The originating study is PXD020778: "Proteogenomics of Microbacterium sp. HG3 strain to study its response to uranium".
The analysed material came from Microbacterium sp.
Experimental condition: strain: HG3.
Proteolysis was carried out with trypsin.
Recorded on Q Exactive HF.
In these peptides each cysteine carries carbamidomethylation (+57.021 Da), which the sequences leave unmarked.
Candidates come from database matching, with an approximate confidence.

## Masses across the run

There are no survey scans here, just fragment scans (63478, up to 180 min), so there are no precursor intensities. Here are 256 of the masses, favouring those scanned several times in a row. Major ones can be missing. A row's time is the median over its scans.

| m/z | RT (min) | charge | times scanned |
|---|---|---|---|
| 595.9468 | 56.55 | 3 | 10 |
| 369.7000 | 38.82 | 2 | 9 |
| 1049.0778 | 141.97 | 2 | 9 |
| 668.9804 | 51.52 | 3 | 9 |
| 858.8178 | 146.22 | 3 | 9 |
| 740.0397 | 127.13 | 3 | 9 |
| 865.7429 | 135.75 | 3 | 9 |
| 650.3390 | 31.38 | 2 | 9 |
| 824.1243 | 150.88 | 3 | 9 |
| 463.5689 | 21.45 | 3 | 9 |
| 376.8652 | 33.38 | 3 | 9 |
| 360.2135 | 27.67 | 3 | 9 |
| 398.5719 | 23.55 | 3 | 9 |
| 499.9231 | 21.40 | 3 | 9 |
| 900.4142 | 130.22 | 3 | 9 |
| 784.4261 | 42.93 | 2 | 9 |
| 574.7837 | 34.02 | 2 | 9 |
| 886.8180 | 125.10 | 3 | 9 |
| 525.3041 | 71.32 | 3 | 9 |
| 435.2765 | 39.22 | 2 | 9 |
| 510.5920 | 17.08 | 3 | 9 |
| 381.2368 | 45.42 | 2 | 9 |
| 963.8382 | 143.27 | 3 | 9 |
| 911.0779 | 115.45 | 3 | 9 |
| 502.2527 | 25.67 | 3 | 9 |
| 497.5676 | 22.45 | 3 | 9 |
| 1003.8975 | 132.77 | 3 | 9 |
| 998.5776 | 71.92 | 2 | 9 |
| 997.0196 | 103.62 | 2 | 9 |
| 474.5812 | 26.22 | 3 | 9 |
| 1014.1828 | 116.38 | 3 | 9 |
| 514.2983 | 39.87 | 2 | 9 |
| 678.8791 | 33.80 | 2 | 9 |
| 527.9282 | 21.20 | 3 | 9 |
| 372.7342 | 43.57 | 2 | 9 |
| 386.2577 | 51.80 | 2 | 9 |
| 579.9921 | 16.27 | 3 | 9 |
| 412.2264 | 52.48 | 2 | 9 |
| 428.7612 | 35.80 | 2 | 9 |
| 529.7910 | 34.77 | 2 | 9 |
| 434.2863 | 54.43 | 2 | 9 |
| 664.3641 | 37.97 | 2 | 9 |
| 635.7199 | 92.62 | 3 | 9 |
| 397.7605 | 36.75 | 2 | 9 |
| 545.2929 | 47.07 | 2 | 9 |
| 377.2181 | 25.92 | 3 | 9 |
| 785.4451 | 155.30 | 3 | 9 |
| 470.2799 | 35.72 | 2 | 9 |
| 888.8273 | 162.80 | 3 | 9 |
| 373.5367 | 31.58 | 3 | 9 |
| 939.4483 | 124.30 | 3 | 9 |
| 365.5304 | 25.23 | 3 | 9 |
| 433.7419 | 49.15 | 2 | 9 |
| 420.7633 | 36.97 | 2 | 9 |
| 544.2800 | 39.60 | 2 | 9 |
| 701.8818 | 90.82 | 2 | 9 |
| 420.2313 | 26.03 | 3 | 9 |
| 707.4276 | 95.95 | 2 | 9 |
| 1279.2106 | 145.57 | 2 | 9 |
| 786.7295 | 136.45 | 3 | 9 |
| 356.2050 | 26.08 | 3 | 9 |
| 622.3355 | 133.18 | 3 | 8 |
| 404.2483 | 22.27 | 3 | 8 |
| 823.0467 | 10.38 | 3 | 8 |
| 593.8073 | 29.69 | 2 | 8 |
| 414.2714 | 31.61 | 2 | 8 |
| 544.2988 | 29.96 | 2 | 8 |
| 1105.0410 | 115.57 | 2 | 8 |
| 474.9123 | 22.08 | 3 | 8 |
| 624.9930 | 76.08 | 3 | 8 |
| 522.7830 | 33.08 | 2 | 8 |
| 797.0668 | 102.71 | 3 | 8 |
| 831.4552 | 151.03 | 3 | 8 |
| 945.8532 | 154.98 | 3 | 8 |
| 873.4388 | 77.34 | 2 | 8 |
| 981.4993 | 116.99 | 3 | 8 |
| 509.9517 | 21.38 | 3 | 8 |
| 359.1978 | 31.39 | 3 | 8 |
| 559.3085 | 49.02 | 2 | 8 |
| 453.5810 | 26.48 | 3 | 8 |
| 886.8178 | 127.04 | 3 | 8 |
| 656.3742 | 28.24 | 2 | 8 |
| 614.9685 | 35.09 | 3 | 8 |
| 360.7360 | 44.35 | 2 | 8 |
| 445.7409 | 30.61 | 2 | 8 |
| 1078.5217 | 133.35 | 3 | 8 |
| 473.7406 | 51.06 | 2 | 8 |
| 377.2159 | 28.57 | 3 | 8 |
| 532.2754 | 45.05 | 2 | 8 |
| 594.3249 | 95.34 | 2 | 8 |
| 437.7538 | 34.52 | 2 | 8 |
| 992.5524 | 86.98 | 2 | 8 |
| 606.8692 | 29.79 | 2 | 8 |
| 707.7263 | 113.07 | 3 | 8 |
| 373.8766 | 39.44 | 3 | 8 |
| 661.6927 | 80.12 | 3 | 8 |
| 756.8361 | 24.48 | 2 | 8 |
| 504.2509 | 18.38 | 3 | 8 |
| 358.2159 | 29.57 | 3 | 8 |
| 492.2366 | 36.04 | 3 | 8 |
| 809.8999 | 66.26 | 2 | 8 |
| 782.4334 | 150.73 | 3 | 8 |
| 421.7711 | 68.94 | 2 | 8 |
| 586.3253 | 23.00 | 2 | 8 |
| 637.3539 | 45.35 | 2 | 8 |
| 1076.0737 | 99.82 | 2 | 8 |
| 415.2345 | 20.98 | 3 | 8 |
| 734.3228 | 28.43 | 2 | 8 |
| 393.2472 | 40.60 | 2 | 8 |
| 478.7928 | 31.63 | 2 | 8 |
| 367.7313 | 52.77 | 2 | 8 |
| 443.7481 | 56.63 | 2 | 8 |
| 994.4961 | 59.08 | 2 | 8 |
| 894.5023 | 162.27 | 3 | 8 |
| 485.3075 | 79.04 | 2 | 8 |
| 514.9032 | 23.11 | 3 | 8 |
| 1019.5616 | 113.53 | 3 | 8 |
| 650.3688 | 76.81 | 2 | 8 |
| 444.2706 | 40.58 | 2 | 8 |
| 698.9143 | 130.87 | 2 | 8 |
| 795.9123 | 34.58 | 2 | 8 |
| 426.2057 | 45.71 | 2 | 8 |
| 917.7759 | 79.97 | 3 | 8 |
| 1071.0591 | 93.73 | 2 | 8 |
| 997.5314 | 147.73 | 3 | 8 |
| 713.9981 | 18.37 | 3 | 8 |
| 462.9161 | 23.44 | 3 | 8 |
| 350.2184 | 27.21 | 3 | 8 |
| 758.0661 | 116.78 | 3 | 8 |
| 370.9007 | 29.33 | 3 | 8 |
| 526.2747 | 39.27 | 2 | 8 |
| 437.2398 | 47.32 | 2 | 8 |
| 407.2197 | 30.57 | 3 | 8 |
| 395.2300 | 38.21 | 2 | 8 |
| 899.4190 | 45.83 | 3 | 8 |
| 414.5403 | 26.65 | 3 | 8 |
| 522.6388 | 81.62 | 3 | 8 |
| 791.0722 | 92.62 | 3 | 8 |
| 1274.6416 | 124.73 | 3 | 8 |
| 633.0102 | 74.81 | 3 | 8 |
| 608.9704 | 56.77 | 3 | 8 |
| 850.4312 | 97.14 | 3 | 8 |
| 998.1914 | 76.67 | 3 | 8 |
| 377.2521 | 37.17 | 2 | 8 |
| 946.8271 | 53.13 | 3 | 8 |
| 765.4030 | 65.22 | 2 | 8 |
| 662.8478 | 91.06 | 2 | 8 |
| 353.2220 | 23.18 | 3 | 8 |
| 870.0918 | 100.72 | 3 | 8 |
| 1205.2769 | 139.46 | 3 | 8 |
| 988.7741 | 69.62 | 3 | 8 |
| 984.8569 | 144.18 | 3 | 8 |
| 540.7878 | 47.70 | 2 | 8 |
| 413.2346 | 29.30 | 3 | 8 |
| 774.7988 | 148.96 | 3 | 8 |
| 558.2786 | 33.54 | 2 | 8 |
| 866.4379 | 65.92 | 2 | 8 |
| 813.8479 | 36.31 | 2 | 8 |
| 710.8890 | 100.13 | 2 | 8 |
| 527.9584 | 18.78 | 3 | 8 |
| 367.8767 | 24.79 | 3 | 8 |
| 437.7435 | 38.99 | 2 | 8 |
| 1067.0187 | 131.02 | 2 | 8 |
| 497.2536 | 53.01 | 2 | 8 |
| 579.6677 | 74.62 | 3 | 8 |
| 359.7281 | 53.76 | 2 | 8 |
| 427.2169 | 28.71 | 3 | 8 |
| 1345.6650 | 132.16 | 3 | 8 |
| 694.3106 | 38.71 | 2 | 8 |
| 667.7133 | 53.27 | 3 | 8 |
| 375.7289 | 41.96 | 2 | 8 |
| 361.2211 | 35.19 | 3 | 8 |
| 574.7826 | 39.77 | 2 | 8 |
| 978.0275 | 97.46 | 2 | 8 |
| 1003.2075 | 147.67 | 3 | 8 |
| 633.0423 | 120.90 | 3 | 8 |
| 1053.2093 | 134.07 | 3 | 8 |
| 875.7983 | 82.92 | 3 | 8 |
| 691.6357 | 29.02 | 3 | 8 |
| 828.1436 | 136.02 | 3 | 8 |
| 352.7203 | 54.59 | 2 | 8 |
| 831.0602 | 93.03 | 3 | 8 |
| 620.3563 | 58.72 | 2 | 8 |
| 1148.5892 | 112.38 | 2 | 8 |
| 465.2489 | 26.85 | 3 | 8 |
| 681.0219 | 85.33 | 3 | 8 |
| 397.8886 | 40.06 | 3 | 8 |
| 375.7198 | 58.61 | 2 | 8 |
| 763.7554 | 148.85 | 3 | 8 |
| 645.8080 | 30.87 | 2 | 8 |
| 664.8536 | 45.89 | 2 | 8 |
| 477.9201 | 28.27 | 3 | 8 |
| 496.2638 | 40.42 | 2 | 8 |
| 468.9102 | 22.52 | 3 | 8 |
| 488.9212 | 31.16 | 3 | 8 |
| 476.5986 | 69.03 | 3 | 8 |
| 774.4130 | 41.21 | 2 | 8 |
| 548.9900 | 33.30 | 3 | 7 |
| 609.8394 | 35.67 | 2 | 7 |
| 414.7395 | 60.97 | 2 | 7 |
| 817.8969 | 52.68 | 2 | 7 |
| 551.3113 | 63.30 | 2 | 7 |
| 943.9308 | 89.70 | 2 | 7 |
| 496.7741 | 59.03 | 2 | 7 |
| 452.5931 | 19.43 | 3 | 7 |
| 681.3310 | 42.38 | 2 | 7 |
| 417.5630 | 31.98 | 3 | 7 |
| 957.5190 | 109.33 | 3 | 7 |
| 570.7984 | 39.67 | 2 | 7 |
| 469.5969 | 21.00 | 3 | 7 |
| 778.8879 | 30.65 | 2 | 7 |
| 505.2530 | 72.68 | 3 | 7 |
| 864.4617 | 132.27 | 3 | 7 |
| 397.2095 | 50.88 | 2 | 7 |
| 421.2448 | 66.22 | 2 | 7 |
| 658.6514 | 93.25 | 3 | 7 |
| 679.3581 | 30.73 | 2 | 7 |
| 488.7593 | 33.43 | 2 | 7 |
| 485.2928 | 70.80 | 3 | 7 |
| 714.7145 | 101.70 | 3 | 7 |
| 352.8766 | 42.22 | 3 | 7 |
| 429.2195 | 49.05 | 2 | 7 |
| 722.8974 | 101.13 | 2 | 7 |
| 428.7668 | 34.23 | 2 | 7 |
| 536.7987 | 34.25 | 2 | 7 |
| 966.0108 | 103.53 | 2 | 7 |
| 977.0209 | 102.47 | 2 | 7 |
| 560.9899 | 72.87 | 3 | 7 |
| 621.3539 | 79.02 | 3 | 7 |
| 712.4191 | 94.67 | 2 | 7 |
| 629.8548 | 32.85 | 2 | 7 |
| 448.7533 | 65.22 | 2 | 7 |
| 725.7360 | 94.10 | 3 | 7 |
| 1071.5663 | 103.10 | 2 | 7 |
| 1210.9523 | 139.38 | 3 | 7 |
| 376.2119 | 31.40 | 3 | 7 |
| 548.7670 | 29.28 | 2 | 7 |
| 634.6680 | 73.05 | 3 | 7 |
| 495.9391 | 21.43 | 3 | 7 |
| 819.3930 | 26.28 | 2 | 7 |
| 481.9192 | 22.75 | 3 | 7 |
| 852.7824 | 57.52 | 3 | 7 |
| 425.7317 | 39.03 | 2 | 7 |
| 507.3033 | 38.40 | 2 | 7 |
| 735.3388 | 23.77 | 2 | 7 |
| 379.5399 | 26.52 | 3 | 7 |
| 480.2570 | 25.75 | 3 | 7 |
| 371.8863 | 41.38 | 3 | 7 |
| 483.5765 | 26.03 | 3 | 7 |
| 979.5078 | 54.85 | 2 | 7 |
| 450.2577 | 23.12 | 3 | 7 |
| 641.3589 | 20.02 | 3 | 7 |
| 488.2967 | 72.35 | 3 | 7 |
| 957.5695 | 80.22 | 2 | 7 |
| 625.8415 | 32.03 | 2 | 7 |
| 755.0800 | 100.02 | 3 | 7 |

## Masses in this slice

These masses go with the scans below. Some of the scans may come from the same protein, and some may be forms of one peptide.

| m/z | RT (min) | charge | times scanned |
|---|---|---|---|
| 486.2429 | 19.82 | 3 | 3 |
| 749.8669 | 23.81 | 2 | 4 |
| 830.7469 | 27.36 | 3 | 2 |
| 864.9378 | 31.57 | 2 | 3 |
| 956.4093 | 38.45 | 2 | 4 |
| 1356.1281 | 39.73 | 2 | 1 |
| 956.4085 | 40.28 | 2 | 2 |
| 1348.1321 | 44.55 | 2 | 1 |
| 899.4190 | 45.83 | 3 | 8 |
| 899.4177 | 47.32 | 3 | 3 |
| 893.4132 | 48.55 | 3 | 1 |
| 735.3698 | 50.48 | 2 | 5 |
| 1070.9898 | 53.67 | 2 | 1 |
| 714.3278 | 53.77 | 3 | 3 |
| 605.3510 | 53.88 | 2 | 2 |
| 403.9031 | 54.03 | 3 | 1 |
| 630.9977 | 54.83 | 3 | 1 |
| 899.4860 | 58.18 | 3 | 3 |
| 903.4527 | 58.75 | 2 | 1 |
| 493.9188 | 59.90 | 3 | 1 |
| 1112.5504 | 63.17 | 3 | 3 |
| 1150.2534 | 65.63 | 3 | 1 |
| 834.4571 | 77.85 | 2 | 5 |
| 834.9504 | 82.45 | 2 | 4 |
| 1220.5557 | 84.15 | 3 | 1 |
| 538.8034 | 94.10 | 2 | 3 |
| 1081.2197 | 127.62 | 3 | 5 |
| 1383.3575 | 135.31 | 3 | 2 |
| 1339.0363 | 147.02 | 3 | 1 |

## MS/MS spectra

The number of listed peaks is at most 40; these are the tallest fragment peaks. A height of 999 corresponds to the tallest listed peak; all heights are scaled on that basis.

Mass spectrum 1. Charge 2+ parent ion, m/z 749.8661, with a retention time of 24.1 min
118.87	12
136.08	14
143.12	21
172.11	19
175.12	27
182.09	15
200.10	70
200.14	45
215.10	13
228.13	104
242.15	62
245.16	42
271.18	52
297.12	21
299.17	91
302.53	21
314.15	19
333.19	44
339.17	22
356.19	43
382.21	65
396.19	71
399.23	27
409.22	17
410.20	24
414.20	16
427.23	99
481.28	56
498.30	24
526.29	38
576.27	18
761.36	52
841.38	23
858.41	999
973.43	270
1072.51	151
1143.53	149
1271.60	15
Interpreted peaks: 175.12 -> y1+ +R; 333.19 -> y3+ +AS; 576.27 -> y5+ +NE; 761.36 -> y7+ +GQ; 858.41 -> y8+ +P; 973.43 -> y9+ +D; 1072.51 -> y10+ +V; 1143.53 -> y11+ +A; 1271.60 -> y12+ +Q; 228.13 -> b3+ +GGI; 356.19 -> b4+ +Q; 427.23 -> b5+ +A; 841.38 -> y8-NH3+; 339.17 -> b4-NH3+; 409.22 -> b5-H2O+; 410.20 -> b5-NH3+; 200.14 -> a3+; 399.23 -> a5+; 172.11 -> internal QA-CO; 200.10 -> internal QA; 215.10 -> internal VD; 242.15 -> internal IQ; 299.17 -> internal GIQ; 414.20 -> internal QAVD
Top candidate: GGIQAVDPGQNEASR (confidence 0.99)
Source protein: Amino acid ABC transporter substrate-binding protein/permease (PWF71_02280, A0AAJ6ARJ2, Microbacterium maritypicum)

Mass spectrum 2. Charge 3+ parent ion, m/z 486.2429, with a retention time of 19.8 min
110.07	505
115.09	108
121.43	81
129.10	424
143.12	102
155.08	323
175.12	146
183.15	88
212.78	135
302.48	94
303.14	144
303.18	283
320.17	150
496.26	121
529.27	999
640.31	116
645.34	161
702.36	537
Interpreted peaks: 175.12 -> y1+ +R; 303.18 -> y2+ +Q; 529.27 -> y4+ +PE; 320.17 -> b2+ +YR; 645.34 -> b5+ +PLD; 702.36 -> b6+ +G; 640.31 -> y5-H2O+; 303.14 -> b2-NH3+; 155.08 -> internal GP
Top candidate: YRPLDGPEPEQR (confidence 0.99)

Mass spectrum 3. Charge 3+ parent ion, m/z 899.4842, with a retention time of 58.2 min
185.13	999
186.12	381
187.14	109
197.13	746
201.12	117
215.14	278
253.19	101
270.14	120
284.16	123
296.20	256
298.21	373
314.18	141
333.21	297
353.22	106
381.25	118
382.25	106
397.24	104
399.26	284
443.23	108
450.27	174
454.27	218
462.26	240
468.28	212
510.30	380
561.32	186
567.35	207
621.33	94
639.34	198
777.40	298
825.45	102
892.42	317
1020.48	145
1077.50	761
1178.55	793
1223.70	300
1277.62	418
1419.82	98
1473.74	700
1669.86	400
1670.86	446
Interpreted peaks: 333.21 -> y3+ +SVK; 462.26 -> y4+ +E; 561.32 -> y5+ +V; 777.40 -> y7+ +SE; 892.42 -> y8+ +D; 1020.48 -> y9+ +Q; 1077.50 -> y10+ +G; 1178.55 -> y11+ +T; 1277.62 -> y12+ +V; 1473.74 -> y14+ +PV; 1669.86 -> y16+ +PV; 185.13 -> b2+ +AI; 298.21 -> b3+ +I; 399.26 -> b4+ +T; 1223.70 -> b13+; 1419.82 -> b15+ +PV; 381.25 -> b4-H2O+; 468.28 -> b5-H2O+; 567.35 -> b6-H2O+; 186.12 -> internal GK; 187.14 -> internal IT-CO; 197.13 -> internal PV; 201.12 -> internal VT; 215.14 -> internal IT; 314.18 -> internal GAGK; 382.25 -> internal GKPV; 397.24 -> internal PVVT; 454.27 -> internal PVVTG; 1670.86 -> y16+ isotope
Top candidate: AIITSVQ[Deamidated]GAGKPVPVVTGQDSEVESVK (confidence 0.85)
Source protein: Sugar ABC transporter substrate-binding protein (xylF, A0A4Y4BA09, Microbacterium maritypicum)

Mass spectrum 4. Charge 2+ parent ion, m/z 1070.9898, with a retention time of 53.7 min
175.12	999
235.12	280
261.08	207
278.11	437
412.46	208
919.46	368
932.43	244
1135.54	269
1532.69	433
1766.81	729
Interpreted peaks: 175.12 -> y1+ +R; 919.46 -> y8+; 1135.54 -> y10+ +TD; 1532.69 -> y15+; 1766.81 -> y17+ +PH; 932.43 -> y18++ +P; 278.11 -> b2+ +YN; 235.12 -> internal PH
Top candidate: YNPPHGGPADTDATSWIADR (confidence 0.90)

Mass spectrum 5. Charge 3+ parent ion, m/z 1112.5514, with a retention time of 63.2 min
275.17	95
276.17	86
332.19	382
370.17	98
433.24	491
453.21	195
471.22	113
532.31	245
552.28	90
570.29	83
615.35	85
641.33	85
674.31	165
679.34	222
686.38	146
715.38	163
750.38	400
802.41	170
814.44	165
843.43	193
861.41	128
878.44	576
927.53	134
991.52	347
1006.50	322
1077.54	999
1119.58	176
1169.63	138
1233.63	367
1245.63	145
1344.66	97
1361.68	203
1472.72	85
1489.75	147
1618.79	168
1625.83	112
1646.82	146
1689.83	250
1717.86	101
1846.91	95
Interpreted peaks: 275.17 -> y3+ +GAK; 332.19 -> y4+ +G; 433.24 -> y5+ +T; 532.31 -> y6+ +V; 679.34 -> y7+ +M[Oxidation]; 750.38 -> y8+ +A; 878.44 -> y9+ +Q; 991.52 -> y10+ +I; 1119.58 -> y11+ +Q; 1233.63 -> y12+ +N; 1361.68 -> y13+ +Q; 1489.75 -> y14+ +Q; 1618.79 -> y15+ +E; 1689.83 -> y16+ +A; 715.38 -> b7+; 843.43 -> b8+ +Q; 1006.50 -> b9+ +Y; 1077.54 -> b10+ +A; 1245.63 -> b12+ +PA; 1646.82 -> b16+; 1717.86 -> b17+ +A; 1846.91 -> b18+ +E; 615.35 -> y7-CH4SO+; 686.38 -> y8-CH4SO+; 814.44 -> y9-CH4SO+; 861.41 -> y9-NH3+; 927.53 -> y10-CH4SO+; 1169.63 -> y12-CH4SO+; 1344.66 -> y13-NH3+; 1472.72 -> y14-NH3+; 1625.83 -> y16-CH4SO+; 276.17 -> internal FK; 370.17 -> internal PASN; 471.22 -> internal PASNT; 570.29 -> internal PASNTV; 674.31 -> internal PDVQYA
Top candidate: AGFKPDVQYAPASNTVAEQQNQIQAM[Oxidation]VTGGAK (confidence 0.99)
Source protein: Sugar ABC transporter substrate-binding protein (xylF, A0A4Y4BA09, Microbacterium maritypicum)

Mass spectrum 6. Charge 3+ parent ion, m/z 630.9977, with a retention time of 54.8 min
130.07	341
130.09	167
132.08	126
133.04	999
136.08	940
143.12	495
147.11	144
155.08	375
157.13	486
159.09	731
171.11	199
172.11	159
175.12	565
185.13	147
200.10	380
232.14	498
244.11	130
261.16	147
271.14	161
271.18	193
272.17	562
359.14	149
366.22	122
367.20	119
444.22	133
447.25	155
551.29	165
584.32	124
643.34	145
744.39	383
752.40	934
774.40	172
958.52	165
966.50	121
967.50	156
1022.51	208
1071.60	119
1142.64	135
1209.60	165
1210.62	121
Interpreted peaks: 147.11 -> y1+ +K; 261.16 -> y2+ +N; 447.25 -> y4+ +SV; 584.32 -> y5+ +H; 752.40 -> y7+ +PA; 966.50 -> y9+ +DV; 1209.60 -> y11+ +GW; 200.10 -> b2+ +QA; 271.14 -> b3+ +A; 130.09 -> y1-NH3+; 366.22 -> b4-H2O+; 367.20 -> b4-NH3+; 551.29 -> b7-H2O+; 1022.51 -> b11-H2O+; 172.11 -> a2+; 359.14 -> internal GWD; 159.09 -> Imm-W
Top candidate: QAAIGAGIGWDVPAHSVNK (confidence 0.99)
Source protein: Probable acetyl-CoA acetyltransferase (MLI01_30240, A0A4Y4BBD5, Microbacterium maritypicum)

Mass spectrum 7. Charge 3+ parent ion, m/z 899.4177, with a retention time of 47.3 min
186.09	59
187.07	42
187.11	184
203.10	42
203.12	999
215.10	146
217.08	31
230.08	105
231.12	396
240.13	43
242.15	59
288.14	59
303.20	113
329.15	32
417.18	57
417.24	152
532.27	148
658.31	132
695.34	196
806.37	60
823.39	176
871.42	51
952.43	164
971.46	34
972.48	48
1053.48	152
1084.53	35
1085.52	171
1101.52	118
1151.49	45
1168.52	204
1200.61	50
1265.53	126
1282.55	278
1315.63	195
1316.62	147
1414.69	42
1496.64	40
Interpreted peaks: 303.20 -> y3+ +GVK; 417.24 -> y4+ +N; 532.27 -> y5+ +D; 695.34 -> y6+ +Y; 823.39 -> y7+ +Q; 952.43 -> y8+ +E; 1053.48 -> y9+ +T; 1168.52 -> y10+ +D; 1282.55 -> y11+ +N; 1496.64 -> y13+ +DV; 231.12 -> b2+ +MV; 288.14 -> b3+ +G; 417.18 -> b4+ +Q[Deamidated]; 658.31 -> b6+ +LQ; 972.48 -> b9+ +KGE; 1101.52 -> b10+ +E; 1200.61 -> b11+ +V; 1315.63 -> b12+ +D; 1414.69 -> b13+ +V; 806.37 -> y7-NH3+; 1151.49 -> y10-NH3+; 1265.53 -> y11-NH3+; 203.12 -> a2+; 187.07 -> internal GQ[Deamidated]; 187.11 -> internal VD-CO; 215.10 -> internal VD; 217.08 -> internal DT; 230.08 -> internal ND; 242.15 -> internal LQ; 329.15 -> internal DVN
Top candidate: MVGQ[Deamidated]LQKGEEVDVNDTEQYDNGVK (confidence 0.85) / MVGQLQ[Deamidated]KGEEVDVNDTEQYDNGVK (confidence 0.10)
Source protein: Sugar ABC transporter substrate-binding protein (xylF, A0A4Y4BA09, Microbacterium maritypicum)

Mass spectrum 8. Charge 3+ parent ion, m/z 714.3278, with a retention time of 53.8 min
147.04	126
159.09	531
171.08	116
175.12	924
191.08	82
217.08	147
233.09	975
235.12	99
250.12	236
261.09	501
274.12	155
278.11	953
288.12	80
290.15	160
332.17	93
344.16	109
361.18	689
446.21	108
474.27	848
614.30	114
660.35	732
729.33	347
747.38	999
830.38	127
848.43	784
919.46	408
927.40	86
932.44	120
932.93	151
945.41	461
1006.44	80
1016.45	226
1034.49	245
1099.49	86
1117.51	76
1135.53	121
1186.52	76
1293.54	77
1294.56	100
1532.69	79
Same neutral mass as scan 4, in a different charge state and at about the same time. The peaks in common include that scan's b2+, y1+, y8+, y10+, y15+ and y18++.
Interpreted peaks: 175.12 -> y1+ +R; 290.15 -> y2+ +D; 361.18 -> y3+ +A; 474.27 -> y4+ +I; 660.35 -> y5+ +W; 747.38 -> y6+ +S; 848.43 -> y7+ +T; 919.46 -> y8+ +A; 1034.49 -> y9+ +D; 1135.53 -> y10+ +T; 1532.69 -> y15+; 932.44 -> y18++ +PPH; 278.11 -> b2+ +YN; 446.21 -> b9++; 1006.44 -> b10+ +D; 1293.54 -> b13+ +TDA; 344.16 -> y3-NH3+; 729.33 -> y14-H2O++; 261.09 -> b2-NH3+; 250.12 -> a2+; 217.08 -> internal DT; 235.12 -> internal PH; 274.12 -> internal SW; 288.12 -> internal ADT; 332.17 -> internal PPH; 159.09 -> Imm-W
Top candidate: YNPPHGGPADTDATSWIADR (confidence 0.99)

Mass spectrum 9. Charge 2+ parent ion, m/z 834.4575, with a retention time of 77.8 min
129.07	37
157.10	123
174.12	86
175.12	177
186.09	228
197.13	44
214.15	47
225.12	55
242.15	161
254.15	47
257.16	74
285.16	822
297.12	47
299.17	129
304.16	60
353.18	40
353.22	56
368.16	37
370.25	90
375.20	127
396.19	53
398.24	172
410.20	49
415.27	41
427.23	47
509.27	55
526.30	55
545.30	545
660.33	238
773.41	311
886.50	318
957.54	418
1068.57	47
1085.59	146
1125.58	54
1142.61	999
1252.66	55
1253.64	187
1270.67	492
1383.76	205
Interpreted peaks: 175.12 -> y1+ +R; 304.16 -> y2+ +E; 375.20 -> y3+ +A; 545.30 -> y5+ +GL; 660.33 -> y6+ +D; 773.41 -> y7+ +L; 886.50 -> y8+ +L; 957.54 -> y9+ +A; 1085.59 -> y10+ +Q; 1142.61 -> y11+ +G; 1270.67 -> y12+ +Q; 1383.76 -> y13+ +L; 157.10 -> b2+ +VG; 285.16 -> b3+ +Q; 398.24 -> b4+ +L; 526.30 -> b5+ +Q; 1068.57 -> y10-NH3+; 1252.66 -> y12-H2O+; 1253.64 -> y12-NH3+; 509.27 -> b5-NH3+; 257.16 -> a3+; 186.09 -> internal GQ; 214.15 -> internal QL-CO; 242.15 -> internal QL; 299.17 -> internal GQL; 427.23 -> internal GQLQ
Top candidate: VGQLQGQALLDGLAER (confidence 0.99)
Source protein: Sugar ABC transporter substrate-binding protein (xylF, A0A4Y4BA09, Microbacterium maritypicum)

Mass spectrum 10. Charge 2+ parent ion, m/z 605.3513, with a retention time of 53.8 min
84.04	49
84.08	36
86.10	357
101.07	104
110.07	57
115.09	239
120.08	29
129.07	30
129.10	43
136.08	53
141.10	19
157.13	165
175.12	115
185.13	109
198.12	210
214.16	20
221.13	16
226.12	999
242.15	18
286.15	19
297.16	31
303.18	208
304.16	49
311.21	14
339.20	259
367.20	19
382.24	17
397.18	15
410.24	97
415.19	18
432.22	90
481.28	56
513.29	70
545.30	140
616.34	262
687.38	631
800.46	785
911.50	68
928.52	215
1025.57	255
Interpreted peaks: 175.12 -> y1+ +R; 303.18 -> y2+ +Q; 432.22 -> y3+ +E; 545.30 -> y4+ +L; 616.34 -> y5+ +A; 687.38 -> y6+ +A; 800.46 -> y7+ +L; 928.52 -> y8+ +Q; 1025.57 -> y9+ +P; 513.29 -> y9++; 185.13 -> b2+ +IA; 410.24 -> b4+ +PQ; 286.15 -> y2-NH3+; 415.19 -> y3-NH3+; 911.50 -> y8-NH3+; 157.13 -> a2+; 382.24 -> a4+; 198.12 -> internal PQ-CO; 214.16 -> internal QL-CO; 226.12 -> internal PQ; 242.15 -> internal QL; 297.16 -> internal APQ; 339.20 -> internal PQL; 481.28 -> internal PQLAA; 84.04 -> Imm-E-H2O; 86.10 -> Imm-L/I; 101.07 -> Imm-Q
Top candidate: IAPQLAALEQR (confidence 0.99)

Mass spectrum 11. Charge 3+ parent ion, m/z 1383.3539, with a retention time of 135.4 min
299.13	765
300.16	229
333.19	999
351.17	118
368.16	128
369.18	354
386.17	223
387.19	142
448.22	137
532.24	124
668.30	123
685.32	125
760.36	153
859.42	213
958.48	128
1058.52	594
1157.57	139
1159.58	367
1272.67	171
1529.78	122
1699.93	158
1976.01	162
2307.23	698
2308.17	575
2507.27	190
Interpreted peaks: 333.19 -> y2+ +WK; 448.22 -> y3+ +D; 1058.52 -> y8+; 1159.58 -> y9+ +T; 1272.67 -> y10+ +L; 1529.78 -> y13+ +GSL; 1699.93 -> y15+ +GL; 1976.01 -> y17+ +FE; 300.16 -> b3+ +EAV; 387.19 -> b4+ +S; 685.32 -> b7+ +PSN; 369.18 -> b4-H2O+; 668.30 -> b7-NH3+; 299.13 -> internal PSN; 386.17 -> internal SPSN; 532.24 -> internal PTAFD
Top candidate: EAVSPSNPTAFDEVVVAQPSFFEGLGSLLTPERLDDWK (confidence 0.90)

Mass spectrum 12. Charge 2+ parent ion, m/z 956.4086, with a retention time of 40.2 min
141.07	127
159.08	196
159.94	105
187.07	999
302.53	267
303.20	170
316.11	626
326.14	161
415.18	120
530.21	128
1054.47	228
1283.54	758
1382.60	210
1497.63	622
Interpreted peaks: 303.20 -> y3+ +GVK; 1054.47 -> y9+; 1283.54 -> y11+ +ND; 1382.60 -> y12+ +V; 1497.63 -> y13+ +D; 187.07 -> b2+ +GE; 316.11 -> b3+ +E; 415.18 -> b4+ +V; 530.21 -> b5+ +D; 159.08 -> a2+
Top candidate: GEEVDVNDTEQYDN[Deamidated]GVK (confidence 0.85) / GEEVDVNDTEQ[Deamidated]YDNGVK (confidence 0.05)
Source protein: Sugar ABC transporter substrate-binding protein (xylF, A0A4Y4BA09, Microbacterium maritypicum)

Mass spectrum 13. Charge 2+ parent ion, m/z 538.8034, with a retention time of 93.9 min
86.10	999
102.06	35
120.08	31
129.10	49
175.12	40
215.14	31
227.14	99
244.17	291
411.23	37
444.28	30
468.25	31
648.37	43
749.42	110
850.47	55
Interpreted peaks: 244.17 -> y2+ +PK; 444.28 -> y4+ +SL; 648.37 -> y6+ +GF; 749.42 -> y7+ +T; 850.47 -> y8+ +T; 227.14 -> b2+ +[Acetyl]-AL; 129.10 -> y1-H2O+; 411.23 -> b4-H2O+; 468.25 -> b5-H2O+; 215.14 -> internal LT; 86.10 -> Imm-L/I; 120.08 -> Imm-F
Top candidate: [Acetyl]-ALTTGFSLPK (confidence 0.99)
Source protein: Cation:dicarboxylase symporter family transporter (PWF71_09665, A0AAJ5SL49, Microbacterium maritypicum)

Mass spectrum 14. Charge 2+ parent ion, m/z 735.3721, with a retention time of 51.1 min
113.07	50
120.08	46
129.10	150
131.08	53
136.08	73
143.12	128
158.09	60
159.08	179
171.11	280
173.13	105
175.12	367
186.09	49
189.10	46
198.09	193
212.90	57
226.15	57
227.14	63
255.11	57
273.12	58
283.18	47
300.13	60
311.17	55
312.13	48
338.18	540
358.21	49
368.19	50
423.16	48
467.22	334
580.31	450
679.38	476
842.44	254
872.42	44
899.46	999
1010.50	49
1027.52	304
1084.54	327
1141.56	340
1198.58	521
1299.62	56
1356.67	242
Interpreted peaks: 175.12 -> y1+ +R; 338.18 -> y2+ +Y; 467.22 -> y3+ +E; 580.31 -> y4+ +L; 679.38 -> y5+ +V; 842.44 -> y6+ +Y; 899.46 -> y7+ +G; 1027.52 -> y8+ +Q; 1084.54 -> y9+ +G; 1141.56 -> y10+ +G; 1198.58 -> y11+ +G; 1299.62 -> y12+ +T; 1356.67 -> y13+ +G; 171.11 -> b2+ +IG; 158.09 -> y1-NH3+; 1010.50 -> y8-NH3+; 311.17 -> b4-H2O+; 368.19 -> b5-H2O+; 872.42 -> b10-H2O+; 143.12 -> a2+; 131.08 -> internal GT-CO; 159.08 -> internal GT; 186.09 -> internal GQ; 273.12 -> internal GTGG; 300.13 -> internal GGGQ; 136.08 -> Imm-Y
Top candidate: IGTGGGQGYVLEYR (confidence 0.99)

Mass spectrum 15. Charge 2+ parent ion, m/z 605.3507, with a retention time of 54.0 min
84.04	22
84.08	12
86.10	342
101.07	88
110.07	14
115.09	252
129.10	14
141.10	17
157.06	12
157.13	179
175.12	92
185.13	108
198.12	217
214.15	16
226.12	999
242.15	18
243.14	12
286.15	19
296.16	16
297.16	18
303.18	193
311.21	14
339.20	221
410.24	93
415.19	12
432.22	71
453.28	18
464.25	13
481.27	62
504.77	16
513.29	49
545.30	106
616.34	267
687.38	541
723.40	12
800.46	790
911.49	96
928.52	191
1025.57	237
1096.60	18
Same precursor as scan 10 and at about the same time. The peaks in common include scan 10's y3+, y4+, y5+, y6+, y7+, y8+, y9+ and y9++.
Interpreted peaks: 175.12 -> y1+ +R; 303.18 -> y2+ +Q; 432.22 -> y3+ +E; 545.30 -> y4+ +L; 616.34 -> y5+ +A; 687.38 -> y6+ +A; 800.46 -> y7+ +L; 928.52 -> y8+ +Q; 1025.57 -> y9+ +P; 513.29 -> y9++; 185.13 -> b2+ +IA; 410.24 -> b4+ +PQ; 286.15 -> y2-NH3+; 415.19 -> y3-NH3+; 911.49 -> y8-NH3+; 504.77 -> y9-NH3++; 157.13 -> a2+; 198.12 -> internal PQ-CO; 214.15 -> internal QL-CO; 226.12 -> internal PQ; 242.15 -> internal QL; 297.16 -> internal APQ; 339.20 -> internal PQL; 481.27 -> internal PQLAA; 84.04 -> Imm-E-H2O; 86.10 -> Imm-L/I; 101.07 -> Imm-Q
Top candidate: IAPQLAALEQR (confidence 0.99)

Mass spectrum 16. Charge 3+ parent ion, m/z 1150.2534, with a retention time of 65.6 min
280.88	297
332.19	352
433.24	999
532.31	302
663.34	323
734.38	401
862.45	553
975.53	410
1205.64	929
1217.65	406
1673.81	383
Interpreted peaks: 332.19 -> y4+; 433.24 -> y5+ +T; 663.34 -> y7+ +MV; 734.38 -> y8+ +A; 862.45 -> y9+ +Q; 975.53 -> y10+ +I; 1217.65 -> y12+ +NQ; 1673.81 -> y16+; 532.31 -> b5+; 1205.64 -> b11+
Top candidate: KAGFKPDVQYAPASNTVAEQQNQIQAMVTGGAK isolated at M+1 (confidence 0.85)
Source protein: Sugar ABC transporter substrate-binding protein (xylF, A0A4Y4BA09, Microbacterium maritypicum)

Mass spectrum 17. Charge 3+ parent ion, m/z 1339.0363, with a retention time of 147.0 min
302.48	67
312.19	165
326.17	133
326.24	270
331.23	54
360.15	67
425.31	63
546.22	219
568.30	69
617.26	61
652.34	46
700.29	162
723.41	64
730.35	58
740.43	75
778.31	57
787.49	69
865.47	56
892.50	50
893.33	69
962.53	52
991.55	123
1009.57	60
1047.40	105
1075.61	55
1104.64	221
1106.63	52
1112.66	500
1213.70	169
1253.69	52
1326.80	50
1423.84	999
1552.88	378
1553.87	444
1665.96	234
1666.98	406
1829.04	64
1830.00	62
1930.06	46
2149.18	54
Interpreted peaks: 331.23 -> y3+ +IAK; 787.49 -> y7+; 1112.66 -> y10+ +PEV; 1213.70 -> y11+ +T; 1423.84 -> y13+ +PI; 1552.88 -> y14+ +E; 1665.96 -> y15+ +I; 1829.04 -> y16+ +Y; 326.24 -> b3+ +VIL; 425.31 -> b4+ +V; 740.43 -> b7+ +NSN; 1009.57 -> b10+ +PAT; 1253.69 -> b12+ +IM; 723.41 -> b7-NH3+; 991.55 -> b10-H2O+; 1104.64 -> b11-H2O+; 312.19 -> internal PIT; 326.17 -> internal PEV; 360.15 -> internal PDF; 568.30 -> internal PEVIE
Top candidate: VILVNSNPATIMTDPDFADATYIEPITPEVIETIIAK (confidence 0.90)

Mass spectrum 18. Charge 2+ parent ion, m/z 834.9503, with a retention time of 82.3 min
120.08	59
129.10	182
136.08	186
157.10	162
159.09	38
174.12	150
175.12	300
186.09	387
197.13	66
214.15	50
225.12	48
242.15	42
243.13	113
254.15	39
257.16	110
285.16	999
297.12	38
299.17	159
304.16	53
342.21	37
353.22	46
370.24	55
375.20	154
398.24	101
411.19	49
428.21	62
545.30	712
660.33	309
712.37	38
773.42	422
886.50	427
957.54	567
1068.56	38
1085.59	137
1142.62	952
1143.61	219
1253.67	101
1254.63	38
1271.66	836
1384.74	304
Against scan 9, the neutral mass is about 0.99 Da heavier. Recurring here: scan 9's y3+, y5+, y6+, y7+, y8+, y9+, y10+ and y11+. Moved by the same mass: scan 9's y12+ to 1271.66, y13+ to 1384.74.
Interpreted peaks: 175.12 -> y1+ +R; 304.16 -> y2+ +E; 375.20 -> y3+ +A; 545.30 -> y5+ +GL; 660.33 -> y6+ +D; 773.42 -> y7+ +L; 886.50 -> y8+ +L; 957.54 -> y9+ +A; 1085.59 -> y10+ +Q; 1142.62 -> y11+ +G; 1271.66 -> y12+ +Q[Deamidated]; 1384.74 -> y13+ +L; 157.10 -> b2+ +VG; 285.16 -> b3+ +Q; 398.24 -> b4+ +L; 712.37 -> b7+ +Q[Deamidated]GQ; 1068.56 -> y10-NH3+; 1254.63 -> y12-NH3+; 129.10 -> a2+; 257.16 -> a3+; 370.24 -> a4+; 186.09 -> internal GQ; 214.15 -> internal QL-CO; 242.15 -> internal QL; 243.13 -> internal LQ[Deamidated]; 299.17 -> internal GQL; 428.21 -> internal GQLQ[Deamidated]
Top candidate: VGQLQ[Deamidated]GQALLDGLAER (confidence 0.98)
Source protein: Sugar ABC transporter substrate-binding protein (xylF, A0A4Y4BA09, Microbacterium maritypicum)

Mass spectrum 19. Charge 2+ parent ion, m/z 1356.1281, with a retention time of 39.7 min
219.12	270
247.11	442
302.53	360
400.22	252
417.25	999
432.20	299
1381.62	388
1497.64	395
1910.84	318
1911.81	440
Interpreted peaks: 417.25 -> y4+; 1381.62 -> y12+; 1910.84 -> y17+; 247.11 -> b2+ +M[Oxidation]V; 432.20 -> b4+ +GQ; 400.22 -> y4-NH3+; 219.12 -> a2+
Top candidate: M[Oxidation]VGQLQKGEEVDVNDTEQYDNGVK (confidence 0.60)
Source protein: Sugar ABC transporter substrate-binding protein (xylF, A0A4Y4BA09, Microbacterium maritypicum), if the peptide is right

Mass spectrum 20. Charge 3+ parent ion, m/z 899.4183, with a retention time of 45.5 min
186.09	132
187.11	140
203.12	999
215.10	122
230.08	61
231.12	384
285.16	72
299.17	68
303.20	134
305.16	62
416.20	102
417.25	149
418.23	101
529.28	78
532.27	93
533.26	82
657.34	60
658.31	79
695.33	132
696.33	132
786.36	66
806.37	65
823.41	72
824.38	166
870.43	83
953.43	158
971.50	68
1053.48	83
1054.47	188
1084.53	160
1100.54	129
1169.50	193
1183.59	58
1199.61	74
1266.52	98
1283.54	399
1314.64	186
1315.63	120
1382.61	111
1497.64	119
Against scan 12, the neutral mass is about 784.43 Da heavier. Shared peaks include that scan's y3+, y9+, y11+, y12+ and y13+. Moved by the same mass: that scan's b2+ to 971.50 (b9+ here), b3+ to 1100.54 (b10+ here), b4+ to 1199.61 (b11+ here), b5+ to 1314.64 (b12+ here).
Interpreted peaks: 303.20 -> y3+ +GVK; 418.23 -> y4+ +N[Deamidated]; 533.26 -> y5+ +D; 696.33 -> y6+ +Y; 824.38 -> y7+ +Q; 953.43 -> y8+ +E; 1054.47 -> y9+ +T; 1169.50 -> y10+ +D; 1283.54 -> y11+ +N; 1382.61 -> y12+ +V; 1497.64 -> y13+ +D; 231.12 -> b2+ +MV; 416.20 -> b4+ +GQ; 529.28 -> b5+ +L; 657.34 -> b6+ +Q; 971.50 -> b9+ +KGE; 1100.54 -> b10+ +E; 1199.61 -> b11+ +V; 1314.64 -> b12+ +D; 806.37 -> y7-H2O+; 1266.52 -> y11-NH3+; 203.12 -> a2+; 186.09 -> internal GQ; 187.11 -> internal VD-CO; 215.10 -> internal VD; 230.08 -> internal ND; 285.16 -> internal VGQ; 299.17 -> internal GQL
Top candidate: MVGQLQKGEEVDVNDTEQYDN[Deamidated]GVK (confidence 0.50) / MVGQLQKGEEVDVNDTEQ[Deamidated]YDNGVK (confidence 0.45)
Source protein: Sugar ABC transporter substrate-binding protein (xylF, A0A4Y4BA09, Microbacterium maritypicum)

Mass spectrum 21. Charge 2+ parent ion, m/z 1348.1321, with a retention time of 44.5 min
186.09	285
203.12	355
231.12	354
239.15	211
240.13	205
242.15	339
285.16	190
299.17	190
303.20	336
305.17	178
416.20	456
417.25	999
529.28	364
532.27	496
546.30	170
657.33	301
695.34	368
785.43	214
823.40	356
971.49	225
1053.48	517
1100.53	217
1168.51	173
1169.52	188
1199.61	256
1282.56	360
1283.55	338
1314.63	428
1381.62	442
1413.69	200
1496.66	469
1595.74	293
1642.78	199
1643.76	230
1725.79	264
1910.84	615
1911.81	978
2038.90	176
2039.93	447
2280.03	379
Against scan 7, the neutral mass is about 0.98 Da lighter. Shared peaks include that scan's y4+, y5+, y6+, y7+, y9+, y10+, y11+ and y13+. Shifted by that mass: that scan's b4+ to 416.20, b6+ to 657.33, b9+ to 971.49, b10+ to 1100.53, b11+ to 1199.61.
Interpreted peaks: 303.20 -> y3+ +GVK; 417.25 -> y4+ +N; 532.27 -> y5+ +D; 695.34 -> y6+ +Y; 823.40 -> y7+ +Q; 1053.48 -> y9+ +TE; 1168.51 -> y10+ +D; 1282.56 -> y11+ +N; 1381.62 -> y12+ +V; 1496.66 -> y13+ +D; 1595.74 -> y14+ +V; 1910.84 -> y17+ +GEE; 2038.90 -> y18+ +K; 231.12 -> b2+ +MV; 416.20 -> b4+ +GQ; 529.28 -> b5+ +L; 657.33 -> b6+ +Q; 785.43 -> b7+ +K; 971.49 -> b9+ +GE; 1100.53 -> b10+ +E; 1199.61 -> b11+ +V; 1314.63 -> b12+ +D; 1413.69 -> b13+ +V; 1642.78 -> b15+ +ND; 1725.79 -> b16-H2O+; 203.12 -> a2+; 186.09 -> internal GQ; 242.15 -> internal QL; 285.16 -> internal VGQ; 299.17 -> internal GQL
Top candidate: MVGQLQKGEEVDVNDTEQYDNGVK (confidence 0.99)
Source protein: Sugar ABC transporter substrate-binding protein (xylF, A0A4Y4BA09, Microbacterium maritypicum)

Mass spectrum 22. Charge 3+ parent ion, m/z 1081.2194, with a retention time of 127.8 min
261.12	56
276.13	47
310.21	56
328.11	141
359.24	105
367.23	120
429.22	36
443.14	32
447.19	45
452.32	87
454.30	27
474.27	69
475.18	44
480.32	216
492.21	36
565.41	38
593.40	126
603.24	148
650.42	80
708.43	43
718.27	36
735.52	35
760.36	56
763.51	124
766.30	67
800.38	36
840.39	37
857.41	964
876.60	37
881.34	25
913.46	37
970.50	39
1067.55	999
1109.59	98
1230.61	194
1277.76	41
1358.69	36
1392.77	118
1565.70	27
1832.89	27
Interpreted peaks: none
Top candidate: no confident match

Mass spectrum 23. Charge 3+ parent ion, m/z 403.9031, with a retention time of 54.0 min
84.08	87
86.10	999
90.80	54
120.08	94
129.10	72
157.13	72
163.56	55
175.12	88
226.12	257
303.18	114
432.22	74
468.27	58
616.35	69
Same neutral mass as scan 10, in a different charge state and at about the same time. Shared peaks include that scan's y1+, y2+, y3+ and y5+.
Interpreted peaks: 175.12 -> y1+ +R; 303.18 -> y2+ +Q; 432.22 -> y3+ +E; 616.35 -> y5+ +AL; 157.13 -> a2+; 226.12 -> internal PQ; 86.10 -> Imm-L/I
Top candidate: IAPQLAALEQR (confidence 0.90)

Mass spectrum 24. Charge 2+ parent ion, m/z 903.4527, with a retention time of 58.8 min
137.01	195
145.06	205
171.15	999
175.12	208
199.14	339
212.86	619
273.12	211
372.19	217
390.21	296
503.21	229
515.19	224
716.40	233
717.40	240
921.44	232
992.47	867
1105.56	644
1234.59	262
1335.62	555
Interpreted peaks: 390.21 -> y3+ +GWK; 921.44 -> y8+; 992.47 -> y9+ +A; 1105.56 -> y10+ +I; 1234.59 -> y11+ +E; 1335.62 -> y12+ +T; 199.14 -> b2+ +VV; 171.15 -> a2+; 145.06 -> internal SG; 273.12 -> internal SGQ; 372.19 -> internal VSGQ
Top candidate: VVSGQTEIAQ[Deamidated]TATEGWK (confidence 0.85)
Source protein: a variant or close relative of Sugar ABC transporter substrate-binding protein (xylF, A0A4Y4BA09, Microbacterium maritypicum)

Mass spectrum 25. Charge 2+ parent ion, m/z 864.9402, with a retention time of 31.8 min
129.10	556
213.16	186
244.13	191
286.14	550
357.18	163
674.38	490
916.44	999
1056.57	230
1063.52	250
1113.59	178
Interpreted peaks: 1056.57 -> y10+; 1113.59 -> y11+ +G; 286.14 -> b3+ +DAV; 357.18 -> b4+ +A; 129.10 -> y1-H2O+
Top candidate: DAVAASTGPITTQSANPK (confidence 0.60)

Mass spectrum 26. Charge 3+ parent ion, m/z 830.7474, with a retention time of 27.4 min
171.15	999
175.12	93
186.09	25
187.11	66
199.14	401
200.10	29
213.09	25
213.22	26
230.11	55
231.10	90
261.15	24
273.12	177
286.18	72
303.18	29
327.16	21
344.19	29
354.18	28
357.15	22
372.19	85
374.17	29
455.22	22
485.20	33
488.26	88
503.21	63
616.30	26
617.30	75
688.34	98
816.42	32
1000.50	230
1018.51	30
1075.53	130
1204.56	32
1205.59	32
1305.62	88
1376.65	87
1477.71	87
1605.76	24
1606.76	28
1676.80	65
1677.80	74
Interpreted peaks: 175.12 -> y1+ +R; 303.18 -> y2+ +Q; 488.26 -> y4+ +NA; 617.30 -> y5+ +E; 688.34 -> y6+ +A; 1676.80 -> y15+; 199.14 -> b2+ +VV; 286.18 -> b3+ +S; 171.15 -> a2+; 186.09 -> internal GQ; 187.11 -> internal VS; 200.10 -> internal AQ; 213.09 -> internal TE-H2O; 230.11 -> internal QT; 231.10 -> internal TE; 273.12 -> internal SGQ; 372.19 -> internal VSGQ; 374.17 -> internal SGQT; 1677.80 -> y15+ isotope
Top candidate: VVSGQTEISQTATEGWKAENAQR (confidence 0.90)
Source protein: Sugar ABC transporter substrate-binding protein (xylF, A0A4Y4BA09, Microbacterium maritypicum)

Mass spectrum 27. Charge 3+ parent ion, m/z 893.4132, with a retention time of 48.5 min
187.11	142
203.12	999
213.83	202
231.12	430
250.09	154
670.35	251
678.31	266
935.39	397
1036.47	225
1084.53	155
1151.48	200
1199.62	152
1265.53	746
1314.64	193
Interpreted peaks: 678.31 -> y6+; 1036.47 -> y9+ +TEQ; 1151.48 -> y10+ +D; 1265.53 -> y11+ +N; 231.12 -> b2+ +MV; 1199.62 -> b11+; 1314.64 -> b12+ +D; 203.12 -> a2+
Top candidate: MVGQLQKGEEVDVNDTEQYDN[Ammonia-loss]GVK (confidence 0.35)
Source protein: Sugar ABC transporter substrate-binding protein (xylF, A0A4Y4BA09, Microbacterium maritypicum), if the peptide is right

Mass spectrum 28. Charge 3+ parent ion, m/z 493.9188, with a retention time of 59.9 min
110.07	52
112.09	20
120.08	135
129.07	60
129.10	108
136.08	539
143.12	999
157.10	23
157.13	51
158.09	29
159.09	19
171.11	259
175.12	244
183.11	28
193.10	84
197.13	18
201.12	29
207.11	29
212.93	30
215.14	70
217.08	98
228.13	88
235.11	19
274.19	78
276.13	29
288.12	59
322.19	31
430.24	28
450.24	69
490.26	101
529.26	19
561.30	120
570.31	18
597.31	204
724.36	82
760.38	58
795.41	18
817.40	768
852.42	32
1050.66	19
Interpreted peaks: 175.12 -> y1+ +R; 274.19 -> y2+ +V; 490.26 -> y4+ +SE; 561.30 -> y5+ +A; 724.36 -> y6+ +Y; 795.41 -> y7+ +A; 852.42 -> y8+ +G; 217.08 -> b2+ +TD; 288.12 -> b3+ +A; 529.26 -> b6+ +IAG; 158.09 -> y1-NH3+; 112.09 -> Imm-R-NH3; 136.08 -> Imm-Y
Top candidate: TDAIAGVGAYASEVR (confidence 0.99)
Likely co-fragmented peptide: AVGYFQFR/2 at m/z 494.26, with 171.11 -> b2+; 228.13 -> b3+; 322.19 -> y2+; 450.24 -> y3+; 597.31 -> y4+; 760.38 -> y5+; 817.40 -> y6+

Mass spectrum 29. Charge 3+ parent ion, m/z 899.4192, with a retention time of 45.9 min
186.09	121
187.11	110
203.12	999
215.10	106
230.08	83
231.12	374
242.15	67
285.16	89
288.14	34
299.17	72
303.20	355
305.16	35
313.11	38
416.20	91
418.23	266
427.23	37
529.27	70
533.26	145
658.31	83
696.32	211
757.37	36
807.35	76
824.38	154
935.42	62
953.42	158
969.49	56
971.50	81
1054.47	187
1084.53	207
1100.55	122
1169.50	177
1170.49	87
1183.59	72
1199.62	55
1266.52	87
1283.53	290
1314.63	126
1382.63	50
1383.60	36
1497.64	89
The same precursor as scan 7. A modification may sit on another residue here, which would move the fragments between the two sites. The peaks in common include scan 7's b2+, b3+ and y3+.
Interpreted peaks: 303.20 -> y3+ +GVK; 418.23 -> y4+ +N[Deamidated]; 533.26 -> y5+ +D; 696.32 -> y6+ +Y; 824.38 -> y7+ +Q; 953.42 -> y8+ +E; 1054.47 -> y9+ +T; 1169.50 -> y10+ +D; 1283.53 -> y11+ +N; 1497.64 -> y13+ +DV; 231.12 -> b2+ +MV; 288.14 -> b3+ +G; 416.20 -> b4+ +Q; 529.27 -> b5+ +L; 971.50 -> b9+; 1100.55 -> b10+ +E; 1199.62 -> b11+ +V; 1314.63 -> b12+ +D; 807.35 -> y7-NH3+; 935.42 -> y8-H2O+; 1266.52 -> y11-NH3+; 203.12 -> a2+; 186.09 -> internal GQ; 187.11 -> internal VD-CO; 215.10 -> internal VD; 230.08 -> internal ND; 242.15 -> internal QL; 285.16 -> internal VGQ; 299.17 -> internal GQL; 427.23 -> internal GQLQ
Top candidate: MVGQLQKGEEVDVNDTEQYDN[Deamidated]GVK (confidence 0.98)
Source protein: Sugar ABC transporter substrate-binding protein (xylF, A0A4Y4BA09, Microbacterium maritypicum)

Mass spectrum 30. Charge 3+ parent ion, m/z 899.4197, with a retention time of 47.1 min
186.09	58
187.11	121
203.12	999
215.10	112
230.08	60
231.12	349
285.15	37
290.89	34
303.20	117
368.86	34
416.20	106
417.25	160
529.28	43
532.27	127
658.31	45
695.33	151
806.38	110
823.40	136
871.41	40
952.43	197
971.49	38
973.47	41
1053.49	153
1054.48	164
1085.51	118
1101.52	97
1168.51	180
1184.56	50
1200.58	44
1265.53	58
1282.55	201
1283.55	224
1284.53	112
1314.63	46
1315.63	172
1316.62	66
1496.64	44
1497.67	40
The same precursor as scan 29. A modification may sit on another residue here, which would move the fragments between the two sites. The peaks in common include scan 29's b2+, b4+, b5+ and y3+.
Interpreted peaks: 303.20 -> y3+ +GVK; 417.25 -> y4+ +N; 532.27 -> y5+ +D; 695.33 -> y6+ +Y; 823.40 -> y7+ +Q; 952.43 -> y8+ +E; 1053.49 -> y9+ +T; 1168.51 -> y10+ +D; 1282.55 -> y11+ +N; 1496.64 -> y13+ +DV; 231.12 -> b2+ +MV; 416.20 -> b4+ +GQ; 529.28 -> b5+ +L; 1101.52 -> b10+; 1200.58 -> b11+ +V; 1315.63 -> b12+ +D; 658.31 -> b12++; 806.38 -> y7-NH3+; 1265.53 -> y11-NH3+; 203.12 -> a2+; 186.09 -> internal GQ; 187.11 -> internal VD-CO; 215.10 -> internal VD; 230.08 -> internal ND; 285.15 -> internal VGQ; 1283.55 -> y11+ isotope
Top candidate: MVGQLQ[Deamidated]KGEEVDVNDTEQYDNGVK (confidence 0.55) / MVGQLQKGEEVDVNDTEQYDNGVK isolated at M+1 (confidence 0.15)
Source protein: Sugar ABC transporter substrate-binding protein (xylF, A0A4Y4BA09, Microbacterium maritypicum), if the peptide is right

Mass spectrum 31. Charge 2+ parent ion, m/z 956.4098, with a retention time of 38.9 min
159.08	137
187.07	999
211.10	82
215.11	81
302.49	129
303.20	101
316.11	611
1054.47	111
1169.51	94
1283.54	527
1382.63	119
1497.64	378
Same precursor as scan 12. Shared peaks include that scan's b2+, b3+, y3+, y9+, y11+, y12+ and y13+.
Interpreted peaks: 303.20 -> y3+ +GVK; 1054.47 -> y9+; 1169.51 -> y10+ +D; 1283.54 -> y11+ +N; 1382.63 -> y12+ +V; 1497.64 -> y13+ +D; 187.07 -> b2+ +GE; 316.11 -> b3+ +E; 159.08 -> a2+
Top candidate: GEEVDVNDTEQYDN[Deamidated]GVK (confidence 0.90) / GEEVDVNDTEQ[Deamidated]YDNGVK (confidence 0.10)
Source protein: Sugar ABC transporter substrate-binding protein (xylF, A0A4Y4BA09, Microbacterium maritypicum)

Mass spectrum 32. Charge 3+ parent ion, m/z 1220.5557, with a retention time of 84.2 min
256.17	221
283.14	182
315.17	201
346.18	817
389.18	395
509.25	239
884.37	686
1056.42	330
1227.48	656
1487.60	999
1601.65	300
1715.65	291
Interpreted peaks: 346.18 -> y3+ +GNR; 509.25 -> y4+ +Y; 884.37 -> y8+; 1056.42 -> y10+ +GD; 1227.48 -> y12+ +GN; 1487.60 -> y14+ +PY; 1601.65 -> y15+ +N; 315.17 -> b4+; 256.17 -> internal AAL; 283.14 -> internal PNA; 389.18 -> internal PYQ
Top candidate: ATAALYYYTPYQPNAAALNNPYGNGDGCSAYGNR isolated at M+1 (confidence 0.55)

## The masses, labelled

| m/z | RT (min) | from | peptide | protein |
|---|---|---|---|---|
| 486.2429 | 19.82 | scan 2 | YRPLDGPEPEQR | - |
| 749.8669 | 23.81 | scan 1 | GGIQAVDPGQNEASR | Amino acid ABC transporter substrate-binding protein/permease (A0AAJ6ARJ2) |
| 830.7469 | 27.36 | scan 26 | VVSGQTEISQTATEGWKAENAQR | xylF |
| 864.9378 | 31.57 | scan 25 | DAVAASTGPITTQSANPK (uncertain) | - |
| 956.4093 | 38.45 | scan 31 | GEEVDVNDTEQYDN[Deamidated]GVK (site uncertain) | xylF |
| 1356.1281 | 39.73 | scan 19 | M[Oxidation]VGQLQKGEEVDVNDTEQYDNGVK (uncertain) | xylF, if the peptide is right |
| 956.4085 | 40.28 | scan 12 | GEEVDVNDTEQYDN[Deamidated]GVK (site uncertain) | xylF |
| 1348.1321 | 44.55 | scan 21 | MVGQLQKGEEVDVNDTEQYDNGVK | xylF |
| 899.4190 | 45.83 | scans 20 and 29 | MVGQLQKGEEVDVNDTEQYDN[Deamidated]GVK | xylF |
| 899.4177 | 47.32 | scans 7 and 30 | MVGQ[Deamidated]LQKGEEVDVNDTEQYDNGVK (site uncertain) | xylF |
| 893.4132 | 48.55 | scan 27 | MVGQLQKGEEVDVNDTEQYDN[Ammonia-loss]GVK (only a guess) | xylF, if the peptide is right |
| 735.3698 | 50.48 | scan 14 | IGTGGGQGYVLEYR | - |
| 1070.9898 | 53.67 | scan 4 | YNPPHGGPADTDATSWIADR | - |
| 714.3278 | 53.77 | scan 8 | YNPPHGGPADTDATSWIADR | - |
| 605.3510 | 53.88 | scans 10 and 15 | IAPQLAALEQR | - |
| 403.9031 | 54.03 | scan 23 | IAPQLAALEQR | - |
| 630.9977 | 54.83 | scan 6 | QAAIGAGIGWDVPAHSVNK | Probable acetyl-CoA acetyltransferase (A0A4Y4BBD5) |
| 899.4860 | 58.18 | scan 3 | AIITSVQ[Deamidated]GAGKPVPVVTGQDSEVESVK | xylF |
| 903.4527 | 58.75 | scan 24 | VVSGQTEIAQ[Deamidated]TATEGWK | a variant or close relative of xylF |
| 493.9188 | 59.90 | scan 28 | TDAIAGVGAYASEVR | - |
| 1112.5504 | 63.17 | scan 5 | AGFKPDVQYAPASNTVAEQQNQIQAM[Oxidation]VTGGAK | xylF |
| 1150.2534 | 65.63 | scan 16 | KAGFKPDVQYAPASNTVAEQQNQIQAMVTGGAK isolated at M+1 | xylF |
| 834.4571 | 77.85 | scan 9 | VGQLQGQALLDGLAER | xylF |
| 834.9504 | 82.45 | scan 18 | VGQLQ[Deamidated]GQALLDGLAER | xylF |
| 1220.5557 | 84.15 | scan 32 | ATAALYYYTPYQPNAAALNNPYGNGDGCSAYGNR isolated at M+1 (uncertain) | - |
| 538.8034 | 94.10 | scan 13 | [Acetyl]-ALTTGFSLPK | Cation:dicarboxylase symporter family transporter (A0AAJ5SL49) |
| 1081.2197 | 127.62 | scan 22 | unlabelled | - |
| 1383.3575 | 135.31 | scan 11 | EAVSPSNPTAFDEVVVAQPSFFEGLGSLLTPERLDDWK | - |
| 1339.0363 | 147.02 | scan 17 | VILVNSNPATIMTDPDFADATYIEPITPEVIETIIAK | - |

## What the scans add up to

- Scans 3, 5, 7, 9, 12, 16, 18, 20, 21, 24, 26, 29 and 31: 8 peptides of Sugar ABC transporter substrate-binding protein (xylF, A0A4Y4BA09, Microbacterium maritypicum) or of its close relatives. Scans 19, 27 and 30 may belong here too.